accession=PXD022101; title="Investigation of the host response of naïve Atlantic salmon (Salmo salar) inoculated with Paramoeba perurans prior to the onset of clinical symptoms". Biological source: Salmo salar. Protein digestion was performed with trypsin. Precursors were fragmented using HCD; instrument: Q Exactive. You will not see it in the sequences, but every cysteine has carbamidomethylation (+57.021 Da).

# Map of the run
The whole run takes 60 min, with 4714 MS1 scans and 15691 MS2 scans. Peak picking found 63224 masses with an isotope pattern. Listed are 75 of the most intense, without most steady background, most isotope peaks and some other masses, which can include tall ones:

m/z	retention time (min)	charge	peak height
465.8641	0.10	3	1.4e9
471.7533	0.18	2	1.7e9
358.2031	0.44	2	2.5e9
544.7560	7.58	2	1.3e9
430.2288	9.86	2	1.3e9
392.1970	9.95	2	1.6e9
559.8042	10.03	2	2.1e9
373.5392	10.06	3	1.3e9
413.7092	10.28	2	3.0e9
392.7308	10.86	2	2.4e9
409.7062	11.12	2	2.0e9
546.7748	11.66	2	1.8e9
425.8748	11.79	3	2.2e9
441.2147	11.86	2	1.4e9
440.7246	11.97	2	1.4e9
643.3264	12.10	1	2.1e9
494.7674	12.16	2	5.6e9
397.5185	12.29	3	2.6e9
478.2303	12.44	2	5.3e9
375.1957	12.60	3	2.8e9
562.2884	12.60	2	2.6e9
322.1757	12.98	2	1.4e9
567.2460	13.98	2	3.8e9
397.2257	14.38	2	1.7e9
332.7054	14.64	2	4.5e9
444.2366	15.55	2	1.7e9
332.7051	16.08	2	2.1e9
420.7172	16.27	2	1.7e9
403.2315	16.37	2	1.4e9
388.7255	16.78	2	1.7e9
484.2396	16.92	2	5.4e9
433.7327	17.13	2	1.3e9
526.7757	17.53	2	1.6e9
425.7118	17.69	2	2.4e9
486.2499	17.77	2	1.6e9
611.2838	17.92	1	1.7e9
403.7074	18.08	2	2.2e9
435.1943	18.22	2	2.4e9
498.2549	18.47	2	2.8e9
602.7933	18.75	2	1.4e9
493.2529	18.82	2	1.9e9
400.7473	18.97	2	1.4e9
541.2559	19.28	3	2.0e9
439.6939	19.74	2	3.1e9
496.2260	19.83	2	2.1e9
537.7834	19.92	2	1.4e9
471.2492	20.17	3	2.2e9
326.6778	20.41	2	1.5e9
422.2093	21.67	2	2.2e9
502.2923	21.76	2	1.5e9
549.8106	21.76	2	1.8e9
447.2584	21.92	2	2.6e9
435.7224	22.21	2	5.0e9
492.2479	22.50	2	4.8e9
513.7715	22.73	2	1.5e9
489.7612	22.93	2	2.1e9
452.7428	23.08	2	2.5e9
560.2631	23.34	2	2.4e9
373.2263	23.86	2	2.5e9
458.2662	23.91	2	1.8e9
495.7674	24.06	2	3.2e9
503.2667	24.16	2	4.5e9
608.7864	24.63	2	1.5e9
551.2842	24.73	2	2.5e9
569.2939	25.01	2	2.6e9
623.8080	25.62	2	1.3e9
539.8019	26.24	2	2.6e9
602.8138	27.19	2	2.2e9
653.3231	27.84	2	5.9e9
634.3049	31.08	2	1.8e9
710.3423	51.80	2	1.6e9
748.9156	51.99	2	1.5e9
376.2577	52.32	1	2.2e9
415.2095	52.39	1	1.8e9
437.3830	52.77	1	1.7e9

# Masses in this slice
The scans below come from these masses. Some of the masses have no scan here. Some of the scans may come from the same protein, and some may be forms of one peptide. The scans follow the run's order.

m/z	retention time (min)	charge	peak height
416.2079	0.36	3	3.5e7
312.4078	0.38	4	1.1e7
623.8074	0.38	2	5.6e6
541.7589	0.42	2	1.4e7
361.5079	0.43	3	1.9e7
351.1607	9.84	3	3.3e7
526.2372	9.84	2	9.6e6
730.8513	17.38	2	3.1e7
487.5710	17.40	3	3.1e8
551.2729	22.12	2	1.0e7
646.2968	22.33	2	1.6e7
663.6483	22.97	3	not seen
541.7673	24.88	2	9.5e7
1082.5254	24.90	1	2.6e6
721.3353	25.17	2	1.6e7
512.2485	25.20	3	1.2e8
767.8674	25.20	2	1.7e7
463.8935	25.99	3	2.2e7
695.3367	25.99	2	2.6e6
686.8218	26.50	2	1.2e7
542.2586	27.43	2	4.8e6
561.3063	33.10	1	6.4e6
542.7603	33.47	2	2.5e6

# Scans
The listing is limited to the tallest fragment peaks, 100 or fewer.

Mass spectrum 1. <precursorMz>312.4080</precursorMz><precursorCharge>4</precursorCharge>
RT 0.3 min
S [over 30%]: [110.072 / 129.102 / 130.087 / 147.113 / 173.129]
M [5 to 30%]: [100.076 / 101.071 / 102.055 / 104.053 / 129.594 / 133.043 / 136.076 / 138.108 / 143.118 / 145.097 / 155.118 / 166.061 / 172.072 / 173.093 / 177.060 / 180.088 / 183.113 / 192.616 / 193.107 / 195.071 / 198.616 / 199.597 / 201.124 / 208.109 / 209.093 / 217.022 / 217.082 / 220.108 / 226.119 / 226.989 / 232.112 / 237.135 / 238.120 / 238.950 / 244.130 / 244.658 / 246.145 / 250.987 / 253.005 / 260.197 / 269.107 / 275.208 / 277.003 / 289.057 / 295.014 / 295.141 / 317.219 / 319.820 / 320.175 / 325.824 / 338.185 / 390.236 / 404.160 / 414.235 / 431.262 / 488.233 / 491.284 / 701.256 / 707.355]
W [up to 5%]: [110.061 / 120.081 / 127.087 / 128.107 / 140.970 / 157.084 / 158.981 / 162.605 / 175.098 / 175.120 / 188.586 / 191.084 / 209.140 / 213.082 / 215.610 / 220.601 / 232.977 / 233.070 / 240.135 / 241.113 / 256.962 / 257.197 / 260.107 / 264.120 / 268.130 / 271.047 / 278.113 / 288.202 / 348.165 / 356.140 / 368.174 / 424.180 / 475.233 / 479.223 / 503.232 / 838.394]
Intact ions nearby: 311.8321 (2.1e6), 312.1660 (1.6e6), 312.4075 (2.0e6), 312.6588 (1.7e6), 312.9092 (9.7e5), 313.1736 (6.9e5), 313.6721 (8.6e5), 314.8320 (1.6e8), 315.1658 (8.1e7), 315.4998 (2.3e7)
Peptide candidates:
#1 ATVHMSETDKK [confident]
Protein: Kininogen (LOC106584303, A0A1S3PBB7)
What each peak is:
  129.102 y1-H2O
  147.113 y1
  110.072 Imm-H
  130.087 y1-NH3
  275.208 y2
  129.594 y2-NH3++
  104.053 Imm-M
  102.055 Imm-E
  145.097 a2
  707.355 y6
  338.185 internal-TVH
  488.233 y8++
  491.284 y4
  325.824 y8+++
  138.108 y2++
  390.236 y3
  173.093 b2
  246.145 y4++
  838.394 y7
  257.197 y2-H2O
  368.174 internal-VHM
  479.223 y8-H2O++
  356.140 internal-HMS

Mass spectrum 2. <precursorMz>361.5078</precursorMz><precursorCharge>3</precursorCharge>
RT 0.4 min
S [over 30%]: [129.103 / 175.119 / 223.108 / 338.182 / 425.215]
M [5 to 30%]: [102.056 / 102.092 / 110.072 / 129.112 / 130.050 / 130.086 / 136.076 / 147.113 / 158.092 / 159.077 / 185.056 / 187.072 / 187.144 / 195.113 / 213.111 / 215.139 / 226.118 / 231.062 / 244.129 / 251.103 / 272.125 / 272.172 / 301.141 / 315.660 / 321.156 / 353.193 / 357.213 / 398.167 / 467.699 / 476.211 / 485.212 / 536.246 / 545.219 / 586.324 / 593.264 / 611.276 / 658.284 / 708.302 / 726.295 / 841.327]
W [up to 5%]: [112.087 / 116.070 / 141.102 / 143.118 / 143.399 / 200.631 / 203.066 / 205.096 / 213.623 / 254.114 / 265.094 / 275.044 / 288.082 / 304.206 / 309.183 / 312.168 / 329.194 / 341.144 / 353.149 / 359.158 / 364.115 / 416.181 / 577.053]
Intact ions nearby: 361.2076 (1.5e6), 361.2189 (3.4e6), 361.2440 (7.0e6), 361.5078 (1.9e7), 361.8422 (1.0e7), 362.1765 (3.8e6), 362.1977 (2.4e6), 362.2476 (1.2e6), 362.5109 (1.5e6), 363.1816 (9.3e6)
Peptide candidates:
#1 LKDDGESYR [confident]
Protein: trypsin (habp2, A0A1S3N3C0)
What each peak is:
  425.215 y3
  175.119 y1
  338.182 y2
  223.108 internal-SY-CO
  102.056 Imm-E
  136.076 Imm-Y
  158.092 y1-NH3
  476.211 y8-H2O++
  841.327 y7
  611.276 y5
  357.213 b3
  593.264 y5-H2O
  231.062 internal-DD
  213.111 y3++
  536.246 y4-H2O
  321.156 y2-NH3
  244.129 internal-KD
  726.295 y6
  129.112 Imm-R
  159.077 internal-GE-CO
  708.302 y6-H2O
  485.212 y8++
  187.072 internal-GE
  251.103 internal-SY
  112.087 Imm-R-NH3
  203.066 internal-DD-CO
  288.082 internal-DDG
  359.158 internal-KDD

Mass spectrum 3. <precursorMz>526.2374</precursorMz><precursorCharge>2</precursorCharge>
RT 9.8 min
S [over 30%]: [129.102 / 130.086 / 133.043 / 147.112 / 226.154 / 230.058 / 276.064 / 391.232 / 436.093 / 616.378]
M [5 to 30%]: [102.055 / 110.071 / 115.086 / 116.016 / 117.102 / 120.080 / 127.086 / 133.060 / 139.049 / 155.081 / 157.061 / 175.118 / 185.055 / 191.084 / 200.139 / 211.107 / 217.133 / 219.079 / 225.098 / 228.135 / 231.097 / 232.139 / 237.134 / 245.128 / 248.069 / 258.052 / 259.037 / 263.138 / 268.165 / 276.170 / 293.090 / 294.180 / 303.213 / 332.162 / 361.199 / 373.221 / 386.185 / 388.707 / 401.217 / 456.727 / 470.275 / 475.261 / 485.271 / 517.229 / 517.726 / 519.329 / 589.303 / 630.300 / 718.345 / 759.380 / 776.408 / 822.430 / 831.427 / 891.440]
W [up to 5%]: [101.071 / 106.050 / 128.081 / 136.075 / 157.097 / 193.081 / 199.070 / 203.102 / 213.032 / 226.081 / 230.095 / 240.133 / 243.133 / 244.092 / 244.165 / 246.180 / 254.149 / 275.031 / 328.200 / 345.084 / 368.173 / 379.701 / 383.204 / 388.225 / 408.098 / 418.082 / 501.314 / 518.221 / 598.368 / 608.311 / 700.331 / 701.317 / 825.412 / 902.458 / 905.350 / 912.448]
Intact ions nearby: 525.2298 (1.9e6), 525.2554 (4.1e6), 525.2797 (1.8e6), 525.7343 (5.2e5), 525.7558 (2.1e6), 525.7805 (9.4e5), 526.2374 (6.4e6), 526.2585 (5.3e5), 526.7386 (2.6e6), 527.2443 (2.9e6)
Peptide candidates:
#1 CDCPKPFK [confident]
Protein: trypsin (habp2, A0A1S3N3C0)
What each peak is:
  391.232 y3
  129.102 y1-H2O
  133.043 a1
  226.154 internal-PK
  147.112 y1
  130.086 y1-NH3
  276.064 b2
  436.093 b3
  616.378 y5
  294.180 y2
  245.128 internal-PF
  217.133 internal-PF-CO
  776.408 y6
  386.185 internal-CPK
  517.726 precursor-NH3++
  120.080 Imm-F
  373.221 y3-H2O
  248.069 a2
  519.329 y4
  517.229 precursor-H2O++
  388.707 y6++
  891.440 y7
  470.275 internal-PKPF
  258.052 b2-H2O
  759.380 y6-NH3
  276.170 y2-H2O
  501.314 y4-H2O
  408.098 a3
  418.082 b3-H2O

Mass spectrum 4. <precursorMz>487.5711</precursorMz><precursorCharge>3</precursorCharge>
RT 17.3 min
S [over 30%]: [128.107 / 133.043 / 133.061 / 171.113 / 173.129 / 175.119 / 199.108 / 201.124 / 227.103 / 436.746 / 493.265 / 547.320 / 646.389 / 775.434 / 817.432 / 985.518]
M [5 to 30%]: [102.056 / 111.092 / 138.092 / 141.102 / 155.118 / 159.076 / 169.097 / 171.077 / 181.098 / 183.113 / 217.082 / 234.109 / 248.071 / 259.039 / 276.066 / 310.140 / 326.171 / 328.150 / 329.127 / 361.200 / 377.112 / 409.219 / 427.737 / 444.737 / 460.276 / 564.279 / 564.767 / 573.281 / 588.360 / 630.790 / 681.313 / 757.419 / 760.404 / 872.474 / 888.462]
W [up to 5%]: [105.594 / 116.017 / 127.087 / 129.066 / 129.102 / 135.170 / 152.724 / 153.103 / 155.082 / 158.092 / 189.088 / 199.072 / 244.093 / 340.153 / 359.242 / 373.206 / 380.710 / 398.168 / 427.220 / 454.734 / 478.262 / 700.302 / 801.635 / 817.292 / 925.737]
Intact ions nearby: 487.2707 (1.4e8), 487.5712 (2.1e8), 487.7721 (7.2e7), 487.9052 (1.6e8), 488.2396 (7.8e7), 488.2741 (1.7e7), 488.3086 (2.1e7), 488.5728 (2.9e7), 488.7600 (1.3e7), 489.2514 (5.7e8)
Peptide candidates:
#1 VTDCPAGGDKVWR [confident]
Protein: Kininogen (LOC106584303, A0A1S3PBB7)
What each peak is:
  493.265 y9++
  173.129 a2
  985.518 y9
  133.043 Imm-C(cam)
  817.432 y7
  175.119 y1
  201.124 b2
  573.281 y10++
  444.737 y8++
  588.360 y4
  888.462 y8
  361.200 y2
  564.767 y10-NH3++
  409.219 y7++
  183.113 b2-H2O
  681.313 y12++
  760.404 y6
  630.790 y11++
  329.127 internal-CPA
  564.279 y10-H2O++
  377.112 internal-TDC
  398.168 internal-PAGGD
  380.710 y6++
  158.092 y1-NH3
Likely also present: TPEVSTALR [z=2] - b2 199.108, b3 328.150, y3 359.242, b4 427.220, y5 547.320, y6 646.389, y7 775.434

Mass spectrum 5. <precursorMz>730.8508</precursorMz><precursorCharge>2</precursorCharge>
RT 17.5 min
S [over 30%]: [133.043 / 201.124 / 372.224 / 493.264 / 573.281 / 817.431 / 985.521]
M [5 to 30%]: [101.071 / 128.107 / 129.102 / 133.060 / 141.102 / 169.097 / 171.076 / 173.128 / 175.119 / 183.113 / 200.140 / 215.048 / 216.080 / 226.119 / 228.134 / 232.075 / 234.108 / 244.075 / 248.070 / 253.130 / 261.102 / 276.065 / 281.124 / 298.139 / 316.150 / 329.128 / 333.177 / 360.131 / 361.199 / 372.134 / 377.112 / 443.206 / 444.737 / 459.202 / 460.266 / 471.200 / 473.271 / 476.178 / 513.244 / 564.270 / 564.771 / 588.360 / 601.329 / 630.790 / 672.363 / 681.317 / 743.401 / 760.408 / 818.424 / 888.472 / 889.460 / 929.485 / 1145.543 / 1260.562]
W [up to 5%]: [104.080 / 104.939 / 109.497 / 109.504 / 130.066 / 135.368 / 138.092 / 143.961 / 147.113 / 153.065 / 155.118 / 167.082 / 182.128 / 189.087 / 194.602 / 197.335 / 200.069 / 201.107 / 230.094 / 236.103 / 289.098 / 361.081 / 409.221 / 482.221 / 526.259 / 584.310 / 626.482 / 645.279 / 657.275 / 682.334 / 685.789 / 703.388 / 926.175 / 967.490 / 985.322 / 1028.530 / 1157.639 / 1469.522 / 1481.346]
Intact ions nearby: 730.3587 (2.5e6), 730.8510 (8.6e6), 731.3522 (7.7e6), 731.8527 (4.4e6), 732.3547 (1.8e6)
The same neutral mass as scan 4, at another charge and at about the same time. Shared peaks include scan 4's y7++, y8, y8++, y9, y9++, y10++, y11++ and y12++.
Peptide candidates:
#1 VTDCPAGGDKVWR [confident]
Protein: Kininogen (LOC106584303, A0A1S3PBB7)
What each peak is:
  985.521 y9
  493.264 y9++
  573.281 y10++
  817.431 y7
  201.124 b2
  133.043 Imm-C(cam)
  888.472 y8
  173.128 a2
  298.139 b3-H2O
  588.360 y4
  175.119 y1
  681.317 y12++
  316.150 b3
  276.065 internal-DC
  183.113 b2-H2O
  564.771 y10-NH3++
  361.199 y2
  444.737 y8++
  377.112 internal-TDC
  476.178 b4
  226.119 internal-PAG
  630.790 y11++
  329.128 internal-CPA
  760.408 y6
  564.270 y10-H2O++
  1145.543 y10
  460.266 y3
  169.097 internal-PA
  141.102 internal-PA-CO
  248.070 internal-DC-CO
  409.221 y7++
  703.388 y5
  526.259 internal-PAGGDK

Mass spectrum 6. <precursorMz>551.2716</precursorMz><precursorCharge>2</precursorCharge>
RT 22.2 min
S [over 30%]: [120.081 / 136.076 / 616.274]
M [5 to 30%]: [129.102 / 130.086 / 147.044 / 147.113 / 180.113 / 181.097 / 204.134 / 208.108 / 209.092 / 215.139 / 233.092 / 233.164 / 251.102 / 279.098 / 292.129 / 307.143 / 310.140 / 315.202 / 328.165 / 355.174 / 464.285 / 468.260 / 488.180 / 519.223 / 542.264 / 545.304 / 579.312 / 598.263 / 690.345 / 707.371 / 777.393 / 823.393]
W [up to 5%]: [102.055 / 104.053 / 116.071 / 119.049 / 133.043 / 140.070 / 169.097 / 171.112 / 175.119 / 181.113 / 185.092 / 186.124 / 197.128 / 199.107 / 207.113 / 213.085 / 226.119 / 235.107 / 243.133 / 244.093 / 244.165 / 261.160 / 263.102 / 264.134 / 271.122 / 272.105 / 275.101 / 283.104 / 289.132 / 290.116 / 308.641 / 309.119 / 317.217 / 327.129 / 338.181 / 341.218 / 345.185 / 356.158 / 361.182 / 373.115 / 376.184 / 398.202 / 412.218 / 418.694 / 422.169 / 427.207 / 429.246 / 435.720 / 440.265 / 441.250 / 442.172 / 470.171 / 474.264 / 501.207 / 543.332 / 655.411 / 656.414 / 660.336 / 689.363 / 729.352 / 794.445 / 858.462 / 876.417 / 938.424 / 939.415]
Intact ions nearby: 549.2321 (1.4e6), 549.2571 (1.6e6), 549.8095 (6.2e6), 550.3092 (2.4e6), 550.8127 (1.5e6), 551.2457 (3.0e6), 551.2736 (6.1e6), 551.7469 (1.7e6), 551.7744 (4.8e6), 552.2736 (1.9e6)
Peptide candidates:
#1 QPFLPPDCK [confident]
Protein: trypsin (habp2, A0A1S3N3C0)
What each peak is:
  120.081 Imm-F
  616.274 y5
  307.143 y2
  129.102 y1-H2O
  208.108 b2-H2O
  147.113 y1
  468.260 b4-H2O
  519.223 y4
  777.393 b7-H2O
  130.086 y1-NH3
  542.264 precursor-H2O++
  310.140 internal-PPD
  209.092 b2-NH3
  598.263 y5-H2O
  355.174 b3-H2O
  308.641 y5++
  133.043 Imm-C(cam)
  356.158 b3-NH3
  290.116 y2-NH3
  289.132 y2-H2O
  422.169 y3
  470.171 internal-PPDC
  373.115 internal-PDC
  729.352 y6
  876.417 y7
  226.119 b2
  501.207 y4-H2O
Likely also present: YDYDALGER [z=2] - y1 175.119, b2 279.098, y3 361.182, y4 474.264, y5 545.304, y7 823.393, y8 938.424

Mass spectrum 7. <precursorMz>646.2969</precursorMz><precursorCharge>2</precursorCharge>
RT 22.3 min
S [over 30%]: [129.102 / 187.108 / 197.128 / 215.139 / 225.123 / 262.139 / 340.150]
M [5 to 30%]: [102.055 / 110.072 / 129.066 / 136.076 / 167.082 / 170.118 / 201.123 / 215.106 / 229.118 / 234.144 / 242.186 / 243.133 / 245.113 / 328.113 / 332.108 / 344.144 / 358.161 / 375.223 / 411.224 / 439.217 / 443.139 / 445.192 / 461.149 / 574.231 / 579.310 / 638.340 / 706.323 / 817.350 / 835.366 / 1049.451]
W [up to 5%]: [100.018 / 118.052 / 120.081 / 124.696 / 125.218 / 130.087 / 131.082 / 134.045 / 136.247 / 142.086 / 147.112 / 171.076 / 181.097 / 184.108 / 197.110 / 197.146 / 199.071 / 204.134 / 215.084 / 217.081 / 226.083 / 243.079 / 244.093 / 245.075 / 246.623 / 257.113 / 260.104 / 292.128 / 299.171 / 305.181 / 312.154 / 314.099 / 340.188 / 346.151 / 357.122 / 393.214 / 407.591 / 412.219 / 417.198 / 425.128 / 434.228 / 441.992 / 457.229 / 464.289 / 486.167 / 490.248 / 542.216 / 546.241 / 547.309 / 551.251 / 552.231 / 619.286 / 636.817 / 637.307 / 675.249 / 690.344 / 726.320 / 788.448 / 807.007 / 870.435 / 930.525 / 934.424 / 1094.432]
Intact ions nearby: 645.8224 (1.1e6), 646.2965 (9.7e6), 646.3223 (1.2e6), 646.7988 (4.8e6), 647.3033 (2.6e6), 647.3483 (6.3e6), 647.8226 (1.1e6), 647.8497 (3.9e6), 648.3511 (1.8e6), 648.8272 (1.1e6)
Peptide candidates:
#1 EIDVESEDLKD [confident]
Protein: Kininogen (LOC106584303, A0A1S3PBB7)
What each peak is:
  215.139 a2
  340.150 b3-H2O
  262.139 y2
  225.123 b2-H2O
  835.366 y7
  706.323 y6
  332.108 internal-SED
  375.223 y3
  358.161 b3
  242.186 internal-LK
  1049.451 y9
  243.133 b2
  229.118 internal-ID
  102.055 a1
  817.350 y7-H2O
  201.123 internal-ID-CO
  344.144 internal-DVE
  445.192 internal-VESE
  461.149 internal-ESED
  439.217 b4-H2O
  245.113 y2-NH3
  934.424 y8
  217.081 internal-ES
  619.286 y5
  134.045 y1
  490.248 y4
  245.075 internal-ED
  199.071 internal-ES-H2O
  314.099 internal-SED-H2O
  457.229 b4

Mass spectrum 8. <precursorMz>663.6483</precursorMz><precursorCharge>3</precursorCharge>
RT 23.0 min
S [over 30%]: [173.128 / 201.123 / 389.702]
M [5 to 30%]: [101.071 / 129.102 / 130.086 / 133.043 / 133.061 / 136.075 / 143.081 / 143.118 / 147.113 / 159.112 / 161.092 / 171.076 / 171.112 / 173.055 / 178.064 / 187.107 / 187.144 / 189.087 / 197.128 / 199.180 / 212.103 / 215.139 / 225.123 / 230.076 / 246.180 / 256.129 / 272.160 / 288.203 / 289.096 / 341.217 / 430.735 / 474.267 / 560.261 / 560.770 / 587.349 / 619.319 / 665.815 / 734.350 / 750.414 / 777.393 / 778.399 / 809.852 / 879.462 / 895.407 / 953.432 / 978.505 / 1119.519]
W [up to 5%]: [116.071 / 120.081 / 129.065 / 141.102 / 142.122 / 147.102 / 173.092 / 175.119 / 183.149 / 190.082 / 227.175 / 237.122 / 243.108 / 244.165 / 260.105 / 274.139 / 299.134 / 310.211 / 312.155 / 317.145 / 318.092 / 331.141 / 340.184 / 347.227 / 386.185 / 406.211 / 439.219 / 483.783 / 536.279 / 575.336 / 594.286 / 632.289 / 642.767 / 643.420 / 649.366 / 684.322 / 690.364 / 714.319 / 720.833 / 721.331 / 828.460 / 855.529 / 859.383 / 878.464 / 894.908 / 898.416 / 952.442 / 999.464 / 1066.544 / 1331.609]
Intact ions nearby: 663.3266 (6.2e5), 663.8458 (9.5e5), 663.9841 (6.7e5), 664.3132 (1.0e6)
Peptide candidates:
#1 SLAVCQPNPCKN(+0.98)GGVCVK [confident]
Protein: trypsin (habp2, A0A1S3N3C0)
What each peak is:
  173.128 a2
  201.123 b2
  272.160 b3
  101.071 Imm-Q
  147.113 y1
  665.815 y12++
  129.102 y1-H2O
  619.319 y6
  133.043 Imm-C(cam)
  734.350 y7
  130.086 y1-NH3
  560.261 y10++
  246.180 y2
  230.076 internal-N(+0.98)GG
  895.407 y16++ iso1
  809.852 y14++
  1119.519 y10
  859.383 y15++
  721.331 y13-NH3++
  894.908 y16++
  386.185 internal-PCK
  406.211 y3
  244.165 a3
  331.141 internal-AVC
  714.319 b13++

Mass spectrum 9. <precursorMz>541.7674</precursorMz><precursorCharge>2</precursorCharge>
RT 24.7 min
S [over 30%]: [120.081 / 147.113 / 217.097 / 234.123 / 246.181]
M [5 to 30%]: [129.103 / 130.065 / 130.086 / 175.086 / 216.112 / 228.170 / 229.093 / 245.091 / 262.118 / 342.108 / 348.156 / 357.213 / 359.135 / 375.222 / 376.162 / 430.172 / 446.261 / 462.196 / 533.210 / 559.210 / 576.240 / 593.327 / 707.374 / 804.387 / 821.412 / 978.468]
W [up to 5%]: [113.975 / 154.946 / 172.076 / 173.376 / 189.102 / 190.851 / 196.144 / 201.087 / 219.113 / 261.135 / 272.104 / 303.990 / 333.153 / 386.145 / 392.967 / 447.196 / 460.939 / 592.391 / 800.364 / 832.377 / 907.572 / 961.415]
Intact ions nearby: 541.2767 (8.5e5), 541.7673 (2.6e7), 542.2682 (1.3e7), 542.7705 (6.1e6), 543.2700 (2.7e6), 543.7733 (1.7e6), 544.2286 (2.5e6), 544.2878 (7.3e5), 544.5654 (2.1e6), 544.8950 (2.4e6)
Peptide candidates:
#1 NFNNFAEVK [confident]
Protein: Kininogen (LOC106584303, A0A1S3PBB7)
What each peak is:
  234.123 a2
  120.081 Imm-F
  246.181 y2
  147.113 y1
  821.412 y7
  262.118 b2
  130.086 y1-NH3
  446.261 y4
  129.103 y1-H2O
  376.162 b3
  245.091 b2-NH3
  707.374 y6
  357.213 y3-H2O
  593.327 y5
  229.093 internal-NN
  375.222 y3
  462.196 internal-NFAE
  804.387 y7-NH3
  359.135 b3-NH3
  348.156 internal-FAE
  228.170 y2-H2O
  333.153 internal-NFA
  447.196 internal-NNFA
  219.113 internal-FA
  201.087 internal-AE

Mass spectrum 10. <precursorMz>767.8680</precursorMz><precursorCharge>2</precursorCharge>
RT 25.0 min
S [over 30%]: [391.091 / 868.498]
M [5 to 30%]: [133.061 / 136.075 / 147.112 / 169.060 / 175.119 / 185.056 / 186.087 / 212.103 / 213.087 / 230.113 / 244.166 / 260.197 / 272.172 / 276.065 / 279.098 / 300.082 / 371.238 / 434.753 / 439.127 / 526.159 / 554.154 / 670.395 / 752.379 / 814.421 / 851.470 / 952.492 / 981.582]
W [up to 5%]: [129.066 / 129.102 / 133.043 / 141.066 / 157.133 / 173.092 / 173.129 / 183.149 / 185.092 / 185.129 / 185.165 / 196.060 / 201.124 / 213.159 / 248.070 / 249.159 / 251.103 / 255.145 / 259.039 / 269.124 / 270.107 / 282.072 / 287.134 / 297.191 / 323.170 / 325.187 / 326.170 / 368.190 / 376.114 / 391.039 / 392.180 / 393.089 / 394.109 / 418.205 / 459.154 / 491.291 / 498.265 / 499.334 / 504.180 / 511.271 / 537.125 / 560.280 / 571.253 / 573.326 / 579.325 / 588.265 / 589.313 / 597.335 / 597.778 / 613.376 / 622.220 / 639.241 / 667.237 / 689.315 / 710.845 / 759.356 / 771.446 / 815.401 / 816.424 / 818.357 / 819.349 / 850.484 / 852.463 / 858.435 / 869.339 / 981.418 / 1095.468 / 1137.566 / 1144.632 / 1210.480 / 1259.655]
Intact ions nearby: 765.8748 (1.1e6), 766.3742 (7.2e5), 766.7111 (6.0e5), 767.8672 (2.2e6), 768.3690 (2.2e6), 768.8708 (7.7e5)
Peptide candidates:
#1 DCDYLPTGNKVPR [confident]
Protein: Kininogen (LOC106584303, A0A1S3PBB7)
What each peak is:
  868.498 y8
  391.091 b3
  276.065 b2
  434.753 y8++
  272.172 y2
  554.154 b4
  526.159 a4
  981.582 y9
  136.075 Imm-Y
  851.470 y8-NH3
  175.119 y1
  279.098 internal-DY
  439.127 internal-CDY
  371.238 y3
  670.395 y6
  667.237 b5
  491.291 y9++
  248.070 a2
  771.446 y7
  392.180 internal-DYL
  499.334 y4
  251.103 internal-DY-CO
  850.484 y8-H2O
  597.335 internal-PTGNKV
  498.265 internal-PTGNK
  759.356 precursor-NH3++
  639.241 a5
  255.145 y2-NH3
  613.376 y5
  133.043 Imm-C(cam)

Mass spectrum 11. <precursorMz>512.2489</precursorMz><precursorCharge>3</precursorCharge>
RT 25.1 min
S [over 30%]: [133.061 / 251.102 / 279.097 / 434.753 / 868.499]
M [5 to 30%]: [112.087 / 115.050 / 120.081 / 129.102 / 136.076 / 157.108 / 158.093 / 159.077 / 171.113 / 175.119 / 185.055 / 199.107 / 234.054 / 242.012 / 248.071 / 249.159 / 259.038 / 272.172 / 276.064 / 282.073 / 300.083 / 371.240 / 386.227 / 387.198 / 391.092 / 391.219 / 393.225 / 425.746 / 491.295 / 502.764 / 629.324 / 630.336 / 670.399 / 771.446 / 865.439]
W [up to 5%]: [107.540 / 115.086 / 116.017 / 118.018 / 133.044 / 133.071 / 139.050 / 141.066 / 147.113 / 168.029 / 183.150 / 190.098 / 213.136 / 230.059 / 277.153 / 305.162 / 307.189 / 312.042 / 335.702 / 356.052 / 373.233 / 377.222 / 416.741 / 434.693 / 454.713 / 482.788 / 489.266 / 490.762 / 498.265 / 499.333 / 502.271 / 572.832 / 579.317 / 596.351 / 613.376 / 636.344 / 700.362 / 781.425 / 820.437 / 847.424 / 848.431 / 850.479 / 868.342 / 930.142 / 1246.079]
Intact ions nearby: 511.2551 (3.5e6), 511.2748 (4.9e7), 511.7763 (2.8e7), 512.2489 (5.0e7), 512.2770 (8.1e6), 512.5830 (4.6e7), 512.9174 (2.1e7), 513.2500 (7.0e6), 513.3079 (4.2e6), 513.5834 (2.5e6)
Same neutral mass as scan 10, at another charge and at about the same time. Recurring here: scan 10's y3, y4, y5, y6, y7, y8, y8++ and y9++.
Peptide candidates:
#1 DCDYLPTGNKVPR [confident]
Protein: Kininogen (LOC106584303, A0A1S3PBB7)
What each peak is:
  434.753 y8++
  868.499 y8
  251.102 internal-DY-CO
  279.097 internal-DY
  175.119 y1
  491.295 y9++
  276.064 b2
  670.399 y6
  272.172 y2
  136.076 Imm-Y
  771.446 y7
  386.227 y7++
  391.092 b3
  248.071 a2
  159.077 internal-TG
  249.159 internal-YL-CO
  425.746 y8-H2O++
  158.093 y1-NH3
  630.336 y11++
  371.240 y3
  171.113 internal-PT-CO
  199.107 internal-PT
  112.087 Imm-R-NH3
  157.108 y1-H2O
  499.333 y4
  335.702 y6++
  572.832 y10++
  277.153 internal-YL
  498.265 internal-PTGNK
  613.376 y5
  133.044 Imm-C(cam)
  377.222 y7-H2O++
  141.066 internal-TG-H2O
  596.351 y5-NH3
  307.189 y5++

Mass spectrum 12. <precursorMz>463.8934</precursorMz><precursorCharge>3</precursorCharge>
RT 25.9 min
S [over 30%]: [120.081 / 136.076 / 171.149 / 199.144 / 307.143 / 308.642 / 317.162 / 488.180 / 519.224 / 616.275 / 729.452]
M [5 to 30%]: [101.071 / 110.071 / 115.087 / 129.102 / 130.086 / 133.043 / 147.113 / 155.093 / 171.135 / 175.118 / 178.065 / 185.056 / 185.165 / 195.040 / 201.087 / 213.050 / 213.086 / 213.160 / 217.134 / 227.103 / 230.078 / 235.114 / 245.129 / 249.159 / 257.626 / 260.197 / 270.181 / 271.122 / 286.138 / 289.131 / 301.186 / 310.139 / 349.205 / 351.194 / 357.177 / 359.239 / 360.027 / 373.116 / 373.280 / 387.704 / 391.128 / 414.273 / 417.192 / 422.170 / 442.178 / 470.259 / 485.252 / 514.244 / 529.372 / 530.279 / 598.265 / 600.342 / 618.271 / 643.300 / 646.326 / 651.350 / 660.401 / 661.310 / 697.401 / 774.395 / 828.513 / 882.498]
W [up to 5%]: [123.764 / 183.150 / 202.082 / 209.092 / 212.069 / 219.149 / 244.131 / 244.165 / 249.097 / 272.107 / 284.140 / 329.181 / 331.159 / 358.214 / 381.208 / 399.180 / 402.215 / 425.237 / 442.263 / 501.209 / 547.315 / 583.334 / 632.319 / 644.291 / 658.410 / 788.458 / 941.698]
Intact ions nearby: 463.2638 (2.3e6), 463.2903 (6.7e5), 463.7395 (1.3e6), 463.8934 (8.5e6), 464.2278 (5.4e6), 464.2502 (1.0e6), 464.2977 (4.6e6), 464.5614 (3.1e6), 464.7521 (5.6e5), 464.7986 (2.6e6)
Compared with scan 6, this peptide measures about 288.13 Da heavier. Recurring here: scan 6's y1, y2, y3, y4, y5 and y5++. Moved by the same mass: that scan's b2 to 514.244 (b4 here).
Peptide candidates:
#1 CKQPFLPPDCK [confident]
Protein: trypsin (habp2, A0A1S3N3C0)
What each peak is:
  616.275 y5
  308.642 y5++
  307.143 y2
  120.081 Imm-F
  519.224 y4
  417.192 b3
  310.139 internal-PPD
  289.131 b2
  147.113 y1
  661.310 b5
  514.244 b4
  129.102 y1-H2O
  598.265 y5-H2O
  101.071 Imm-Q
  133.043 a1
  422.170 y3
  271.122 b2-H2O
  257.626 b4++
  130.086 y1-NH3
  373.116 internal-PDC
  387.704 b6++
  774.395 b6
  643.300 b5-H2O
  331.159 b5++
  644.291 b5-NH3
  501.209 y4-H2O
  358.214 internal-PFL
  272.107 b2-NH3
  399.180 b3-H2O
Likely also present: VVAEGVLIK [z=2] - b2 199.144, y2 260.197, b3 270.181, y3 373.280, y5 529.372, y6 658.410, y7 729.452, y8 828.513

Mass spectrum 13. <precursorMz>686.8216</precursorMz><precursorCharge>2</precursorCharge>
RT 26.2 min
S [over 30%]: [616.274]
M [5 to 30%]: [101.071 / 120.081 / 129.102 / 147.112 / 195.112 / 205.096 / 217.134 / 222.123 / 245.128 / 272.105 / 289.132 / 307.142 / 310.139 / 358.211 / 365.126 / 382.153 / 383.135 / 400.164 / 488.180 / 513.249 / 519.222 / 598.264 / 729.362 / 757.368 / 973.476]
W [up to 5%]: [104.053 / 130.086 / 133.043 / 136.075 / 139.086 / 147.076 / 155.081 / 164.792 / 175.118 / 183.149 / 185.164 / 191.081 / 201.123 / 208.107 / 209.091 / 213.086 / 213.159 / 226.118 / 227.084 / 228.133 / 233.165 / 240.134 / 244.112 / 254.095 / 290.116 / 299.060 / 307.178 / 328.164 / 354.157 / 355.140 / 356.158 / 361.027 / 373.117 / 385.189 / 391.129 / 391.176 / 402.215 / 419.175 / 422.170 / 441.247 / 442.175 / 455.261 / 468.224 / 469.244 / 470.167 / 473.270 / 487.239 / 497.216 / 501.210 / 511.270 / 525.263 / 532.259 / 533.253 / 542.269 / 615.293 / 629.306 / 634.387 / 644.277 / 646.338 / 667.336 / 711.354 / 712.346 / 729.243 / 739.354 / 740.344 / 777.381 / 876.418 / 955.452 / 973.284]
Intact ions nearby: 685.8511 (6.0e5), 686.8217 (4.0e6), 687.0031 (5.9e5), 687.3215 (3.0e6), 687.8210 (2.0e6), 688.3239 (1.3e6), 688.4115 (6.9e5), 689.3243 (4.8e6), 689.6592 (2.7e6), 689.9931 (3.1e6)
Compared with scan 12, this peptide measures about 17.03 Da lighter. Shared peaks include that scan's b2, y1, y2, y3, y4 and y5. Moved by the same mass: that scan's b3 to 400.164, b4 to 497.216, b6 to 757.368.
Peptide candidates:
#1 CKQ(-17.03)PFLPPDCK [fairly confident]
Protein: trypsin (habp2, A0A1S3N3C0)
What each peak is:
  616.274 y5
  307.142 y2
  382.153 b3-H2O
  973.476 y8
  129.102 y1-H2O
  400.164 b3
  272.105 b2-NH3
  729.362 y6
  245.128 internal-PF
  757.368 b6
  598.264 y5-H2O
  519.222 y4
  217.134 internal-PF-CO
  289.132 b2
  120.081 Imm-F
  195.112 internal-PP
  310.139 internal-PPD
  147.112 y1
  383.135 b3-NH3
  358.211 internal-PFL
  130.086 y1-NH3
  470.167 internal-PPDC
  739.354 b6-H2O
  422.170 y3
  356.158 internal-Q(-17.03)PF
  290.116 y2-NH3
  469.244 internal-Q(-17.03)PFL
  711.354 y6-H2O
  876.418 y7
  487.239 y8++
  455.261 internal-PFLP
  209.091 internal-Q(-17.03)P
  373.117 internal-PDC
  133.043 a1
  501.210 y4-H2O
  240.134 internal-KQ(-17.03)
  213.086 internal-PD
  497.216 b4
  740.344 b6-NH3

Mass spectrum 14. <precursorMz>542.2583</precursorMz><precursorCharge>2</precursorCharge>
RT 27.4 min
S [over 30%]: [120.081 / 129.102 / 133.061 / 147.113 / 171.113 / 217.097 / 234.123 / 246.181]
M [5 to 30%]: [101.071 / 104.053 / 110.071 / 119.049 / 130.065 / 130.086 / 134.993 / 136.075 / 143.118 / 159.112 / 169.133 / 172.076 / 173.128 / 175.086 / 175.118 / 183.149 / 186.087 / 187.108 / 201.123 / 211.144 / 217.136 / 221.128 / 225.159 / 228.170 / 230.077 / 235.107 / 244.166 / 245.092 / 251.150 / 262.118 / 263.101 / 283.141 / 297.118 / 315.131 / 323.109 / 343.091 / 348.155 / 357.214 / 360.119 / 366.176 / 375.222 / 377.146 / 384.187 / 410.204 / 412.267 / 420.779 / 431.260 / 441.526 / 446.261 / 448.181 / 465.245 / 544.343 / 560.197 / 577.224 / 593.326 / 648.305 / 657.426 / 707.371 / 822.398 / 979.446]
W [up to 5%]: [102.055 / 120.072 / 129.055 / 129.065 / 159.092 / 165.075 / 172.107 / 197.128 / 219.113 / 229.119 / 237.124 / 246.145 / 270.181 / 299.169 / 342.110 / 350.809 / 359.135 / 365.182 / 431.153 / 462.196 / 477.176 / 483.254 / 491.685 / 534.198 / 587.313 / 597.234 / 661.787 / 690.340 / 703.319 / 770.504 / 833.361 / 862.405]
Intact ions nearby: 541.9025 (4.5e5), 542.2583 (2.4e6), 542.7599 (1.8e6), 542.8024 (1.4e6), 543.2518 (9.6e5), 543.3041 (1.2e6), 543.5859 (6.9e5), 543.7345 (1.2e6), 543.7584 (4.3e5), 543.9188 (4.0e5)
Against scan 9, the neutral mass is about 0.98 Da heavier. Shared peaks include that scan's b2, y1, y2, y3, y4, y5 and y6. Moved by the same mass: scan 9's b3 to 377.146, y7 to 822.398.
Peptide candidates:
#1 NFN(+0.98)NFAEVK [confident]
Protein: Kininogen (LOC106584303, A0A1S3PBB7)
What each peak is:
  120.081 Imm-F
  234.123 a2
  147.113 y1
  129.102 y1-H2O
  246.181 y2
  822.398 y7
  130.086 y1-NH3
  262.118 b2
  707.371 y6
  377.146 b3
  446.261 y4
  245.092 b2-NH3
  357.214 y3-H2O
  593.326 y5
  348.155 internal-FAE
  448.181 internal-N(+0.98)NFA
  375.222 y3
  228.170 y2-H2O
  360.119 b3-NH3
  102.055 Imm-E
  462.196 internal-NFAE
  359.135 b3-H2O
  690.340 y6-NH3

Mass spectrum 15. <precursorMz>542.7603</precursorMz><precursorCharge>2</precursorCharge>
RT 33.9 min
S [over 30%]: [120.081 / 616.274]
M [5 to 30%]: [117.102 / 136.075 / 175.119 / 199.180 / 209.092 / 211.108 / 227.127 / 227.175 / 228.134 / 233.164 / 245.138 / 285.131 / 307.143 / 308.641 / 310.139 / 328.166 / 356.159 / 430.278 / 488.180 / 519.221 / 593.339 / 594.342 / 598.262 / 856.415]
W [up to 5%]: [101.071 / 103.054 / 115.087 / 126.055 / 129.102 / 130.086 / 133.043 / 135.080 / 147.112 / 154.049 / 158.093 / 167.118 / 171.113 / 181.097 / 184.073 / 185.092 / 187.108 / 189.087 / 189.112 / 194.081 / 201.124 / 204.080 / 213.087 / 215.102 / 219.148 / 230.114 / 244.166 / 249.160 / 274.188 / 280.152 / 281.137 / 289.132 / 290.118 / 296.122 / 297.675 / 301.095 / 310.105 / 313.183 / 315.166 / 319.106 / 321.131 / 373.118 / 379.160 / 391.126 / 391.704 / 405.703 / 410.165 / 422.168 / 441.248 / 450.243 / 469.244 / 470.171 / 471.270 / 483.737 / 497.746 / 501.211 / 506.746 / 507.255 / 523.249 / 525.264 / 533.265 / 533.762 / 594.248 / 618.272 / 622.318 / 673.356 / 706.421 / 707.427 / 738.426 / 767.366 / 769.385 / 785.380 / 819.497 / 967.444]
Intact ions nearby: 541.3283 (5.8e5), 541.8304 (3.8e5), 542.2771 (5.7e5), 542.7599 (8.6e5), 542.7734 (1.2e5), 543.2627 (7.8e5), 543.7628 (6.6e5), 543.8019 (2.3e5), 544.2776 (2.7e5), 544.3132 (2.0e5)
Relative to scan 6, this peptide measures about 17.02 Da lighter. The peaks in common include that scan's y1, y2, y3, y4, y5 and y5++. Moved by the same mass: that scan's b2 to 209.092.
Peptide candidates:
#1 (-17.03)-QPFLPPDCK [confident]
Protein: trypsin (habp2, A0A1S3N3C0)
What each peak is:
  120.081 Imm-F
  616.274 y5
  307.143 y2
  328.166 a3
  519.221 y4
  209.092 b2
  356.159 b3
  598.262 y5-H2O
  310.139 internal-PPD
  308.641 y5++
  147.112 y1
  181.097 a2
  373.118 internal-PDC
  422.168 y3
  129.102 y1-H2O
  441.248 a4
  470.171 internal-PPDC
  101.071 Imm-Q
  185.092 internal-PD-CO
  130.086 y1-NH3
  133.043 Imm-C(cam)
  501.211 y4-H2O
  289.132 y2-H2O
  213.087 internal-PD
  290.118 y2-NH3
  469.244 b4

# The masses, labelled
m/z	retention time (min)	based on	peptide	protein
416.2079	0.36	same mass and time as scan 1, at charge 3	ATVHMSETDKK	LOC106584303
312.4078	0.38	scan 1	ATVHMSETDKK	LOC106584303
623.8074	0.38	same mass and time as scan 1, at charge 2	ATVHMSETDKK	LOC106584303
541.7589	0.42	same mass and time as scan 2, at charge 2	LKDDGESYR	habp2
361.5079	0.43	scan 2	LKDDGESYR	habp2
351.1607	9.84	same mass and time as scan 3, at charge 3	CDCPKPFK	habp2
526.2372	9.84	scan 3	CDCPKPFK	habp2
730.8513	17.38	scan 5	VTDCPAGGDKVWR	LOC106584303
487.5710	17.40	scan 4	VTDCPAGGDKVWR	LOC106584303
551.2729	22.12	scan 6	QPFLPPDCK	habp2
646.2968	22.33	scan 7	EIDVESEDLKD	LOC106584303
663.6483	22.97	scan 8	SLAVCQPNPCKN(+0.98)GGVCVK	habp2
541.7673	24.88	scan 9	NFNNFAEVK	LOC106584303
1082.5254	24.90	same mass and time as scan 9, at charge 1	NFNNFAEVK	LOC106584303
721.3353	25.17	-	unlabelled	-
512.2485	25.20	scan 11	DCDYLPTGNKVPR	LOC106584303
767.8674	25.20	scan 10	DCDYLPTGNKVPR	LOC106584303
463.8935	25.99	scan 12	CKQPFLPPDCK	habp2
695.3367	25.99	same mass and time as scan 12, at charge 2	CKQPFLPPDCK	habp2
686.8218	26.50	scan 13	CKQ(-17.03)PFLPPDCK	habp2
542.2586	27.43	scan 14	NFN(+0.98)NFAEVK	LOC106584303
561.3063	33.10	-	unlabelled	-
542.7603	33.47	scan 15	(-17.03)-QPFLPPDCK	habp2

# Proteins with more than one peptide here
- Scans 1, 4, 5, 7, 9, 10, 11 and 14: 5 peptides of Kininogen (LOC106584303, A0A1S3PBB7). These scans cover residues 88-113, 117-127, 153-163 and 277-285 of its 375 residues.
- Scans 2, 3, 6, 8, 12, 13 and 15: 5 peptides of trypsin (habp2, A0A1S3N3C0). These scans cover residues 104-111, 145-173 and 201-209 of its 623 residues.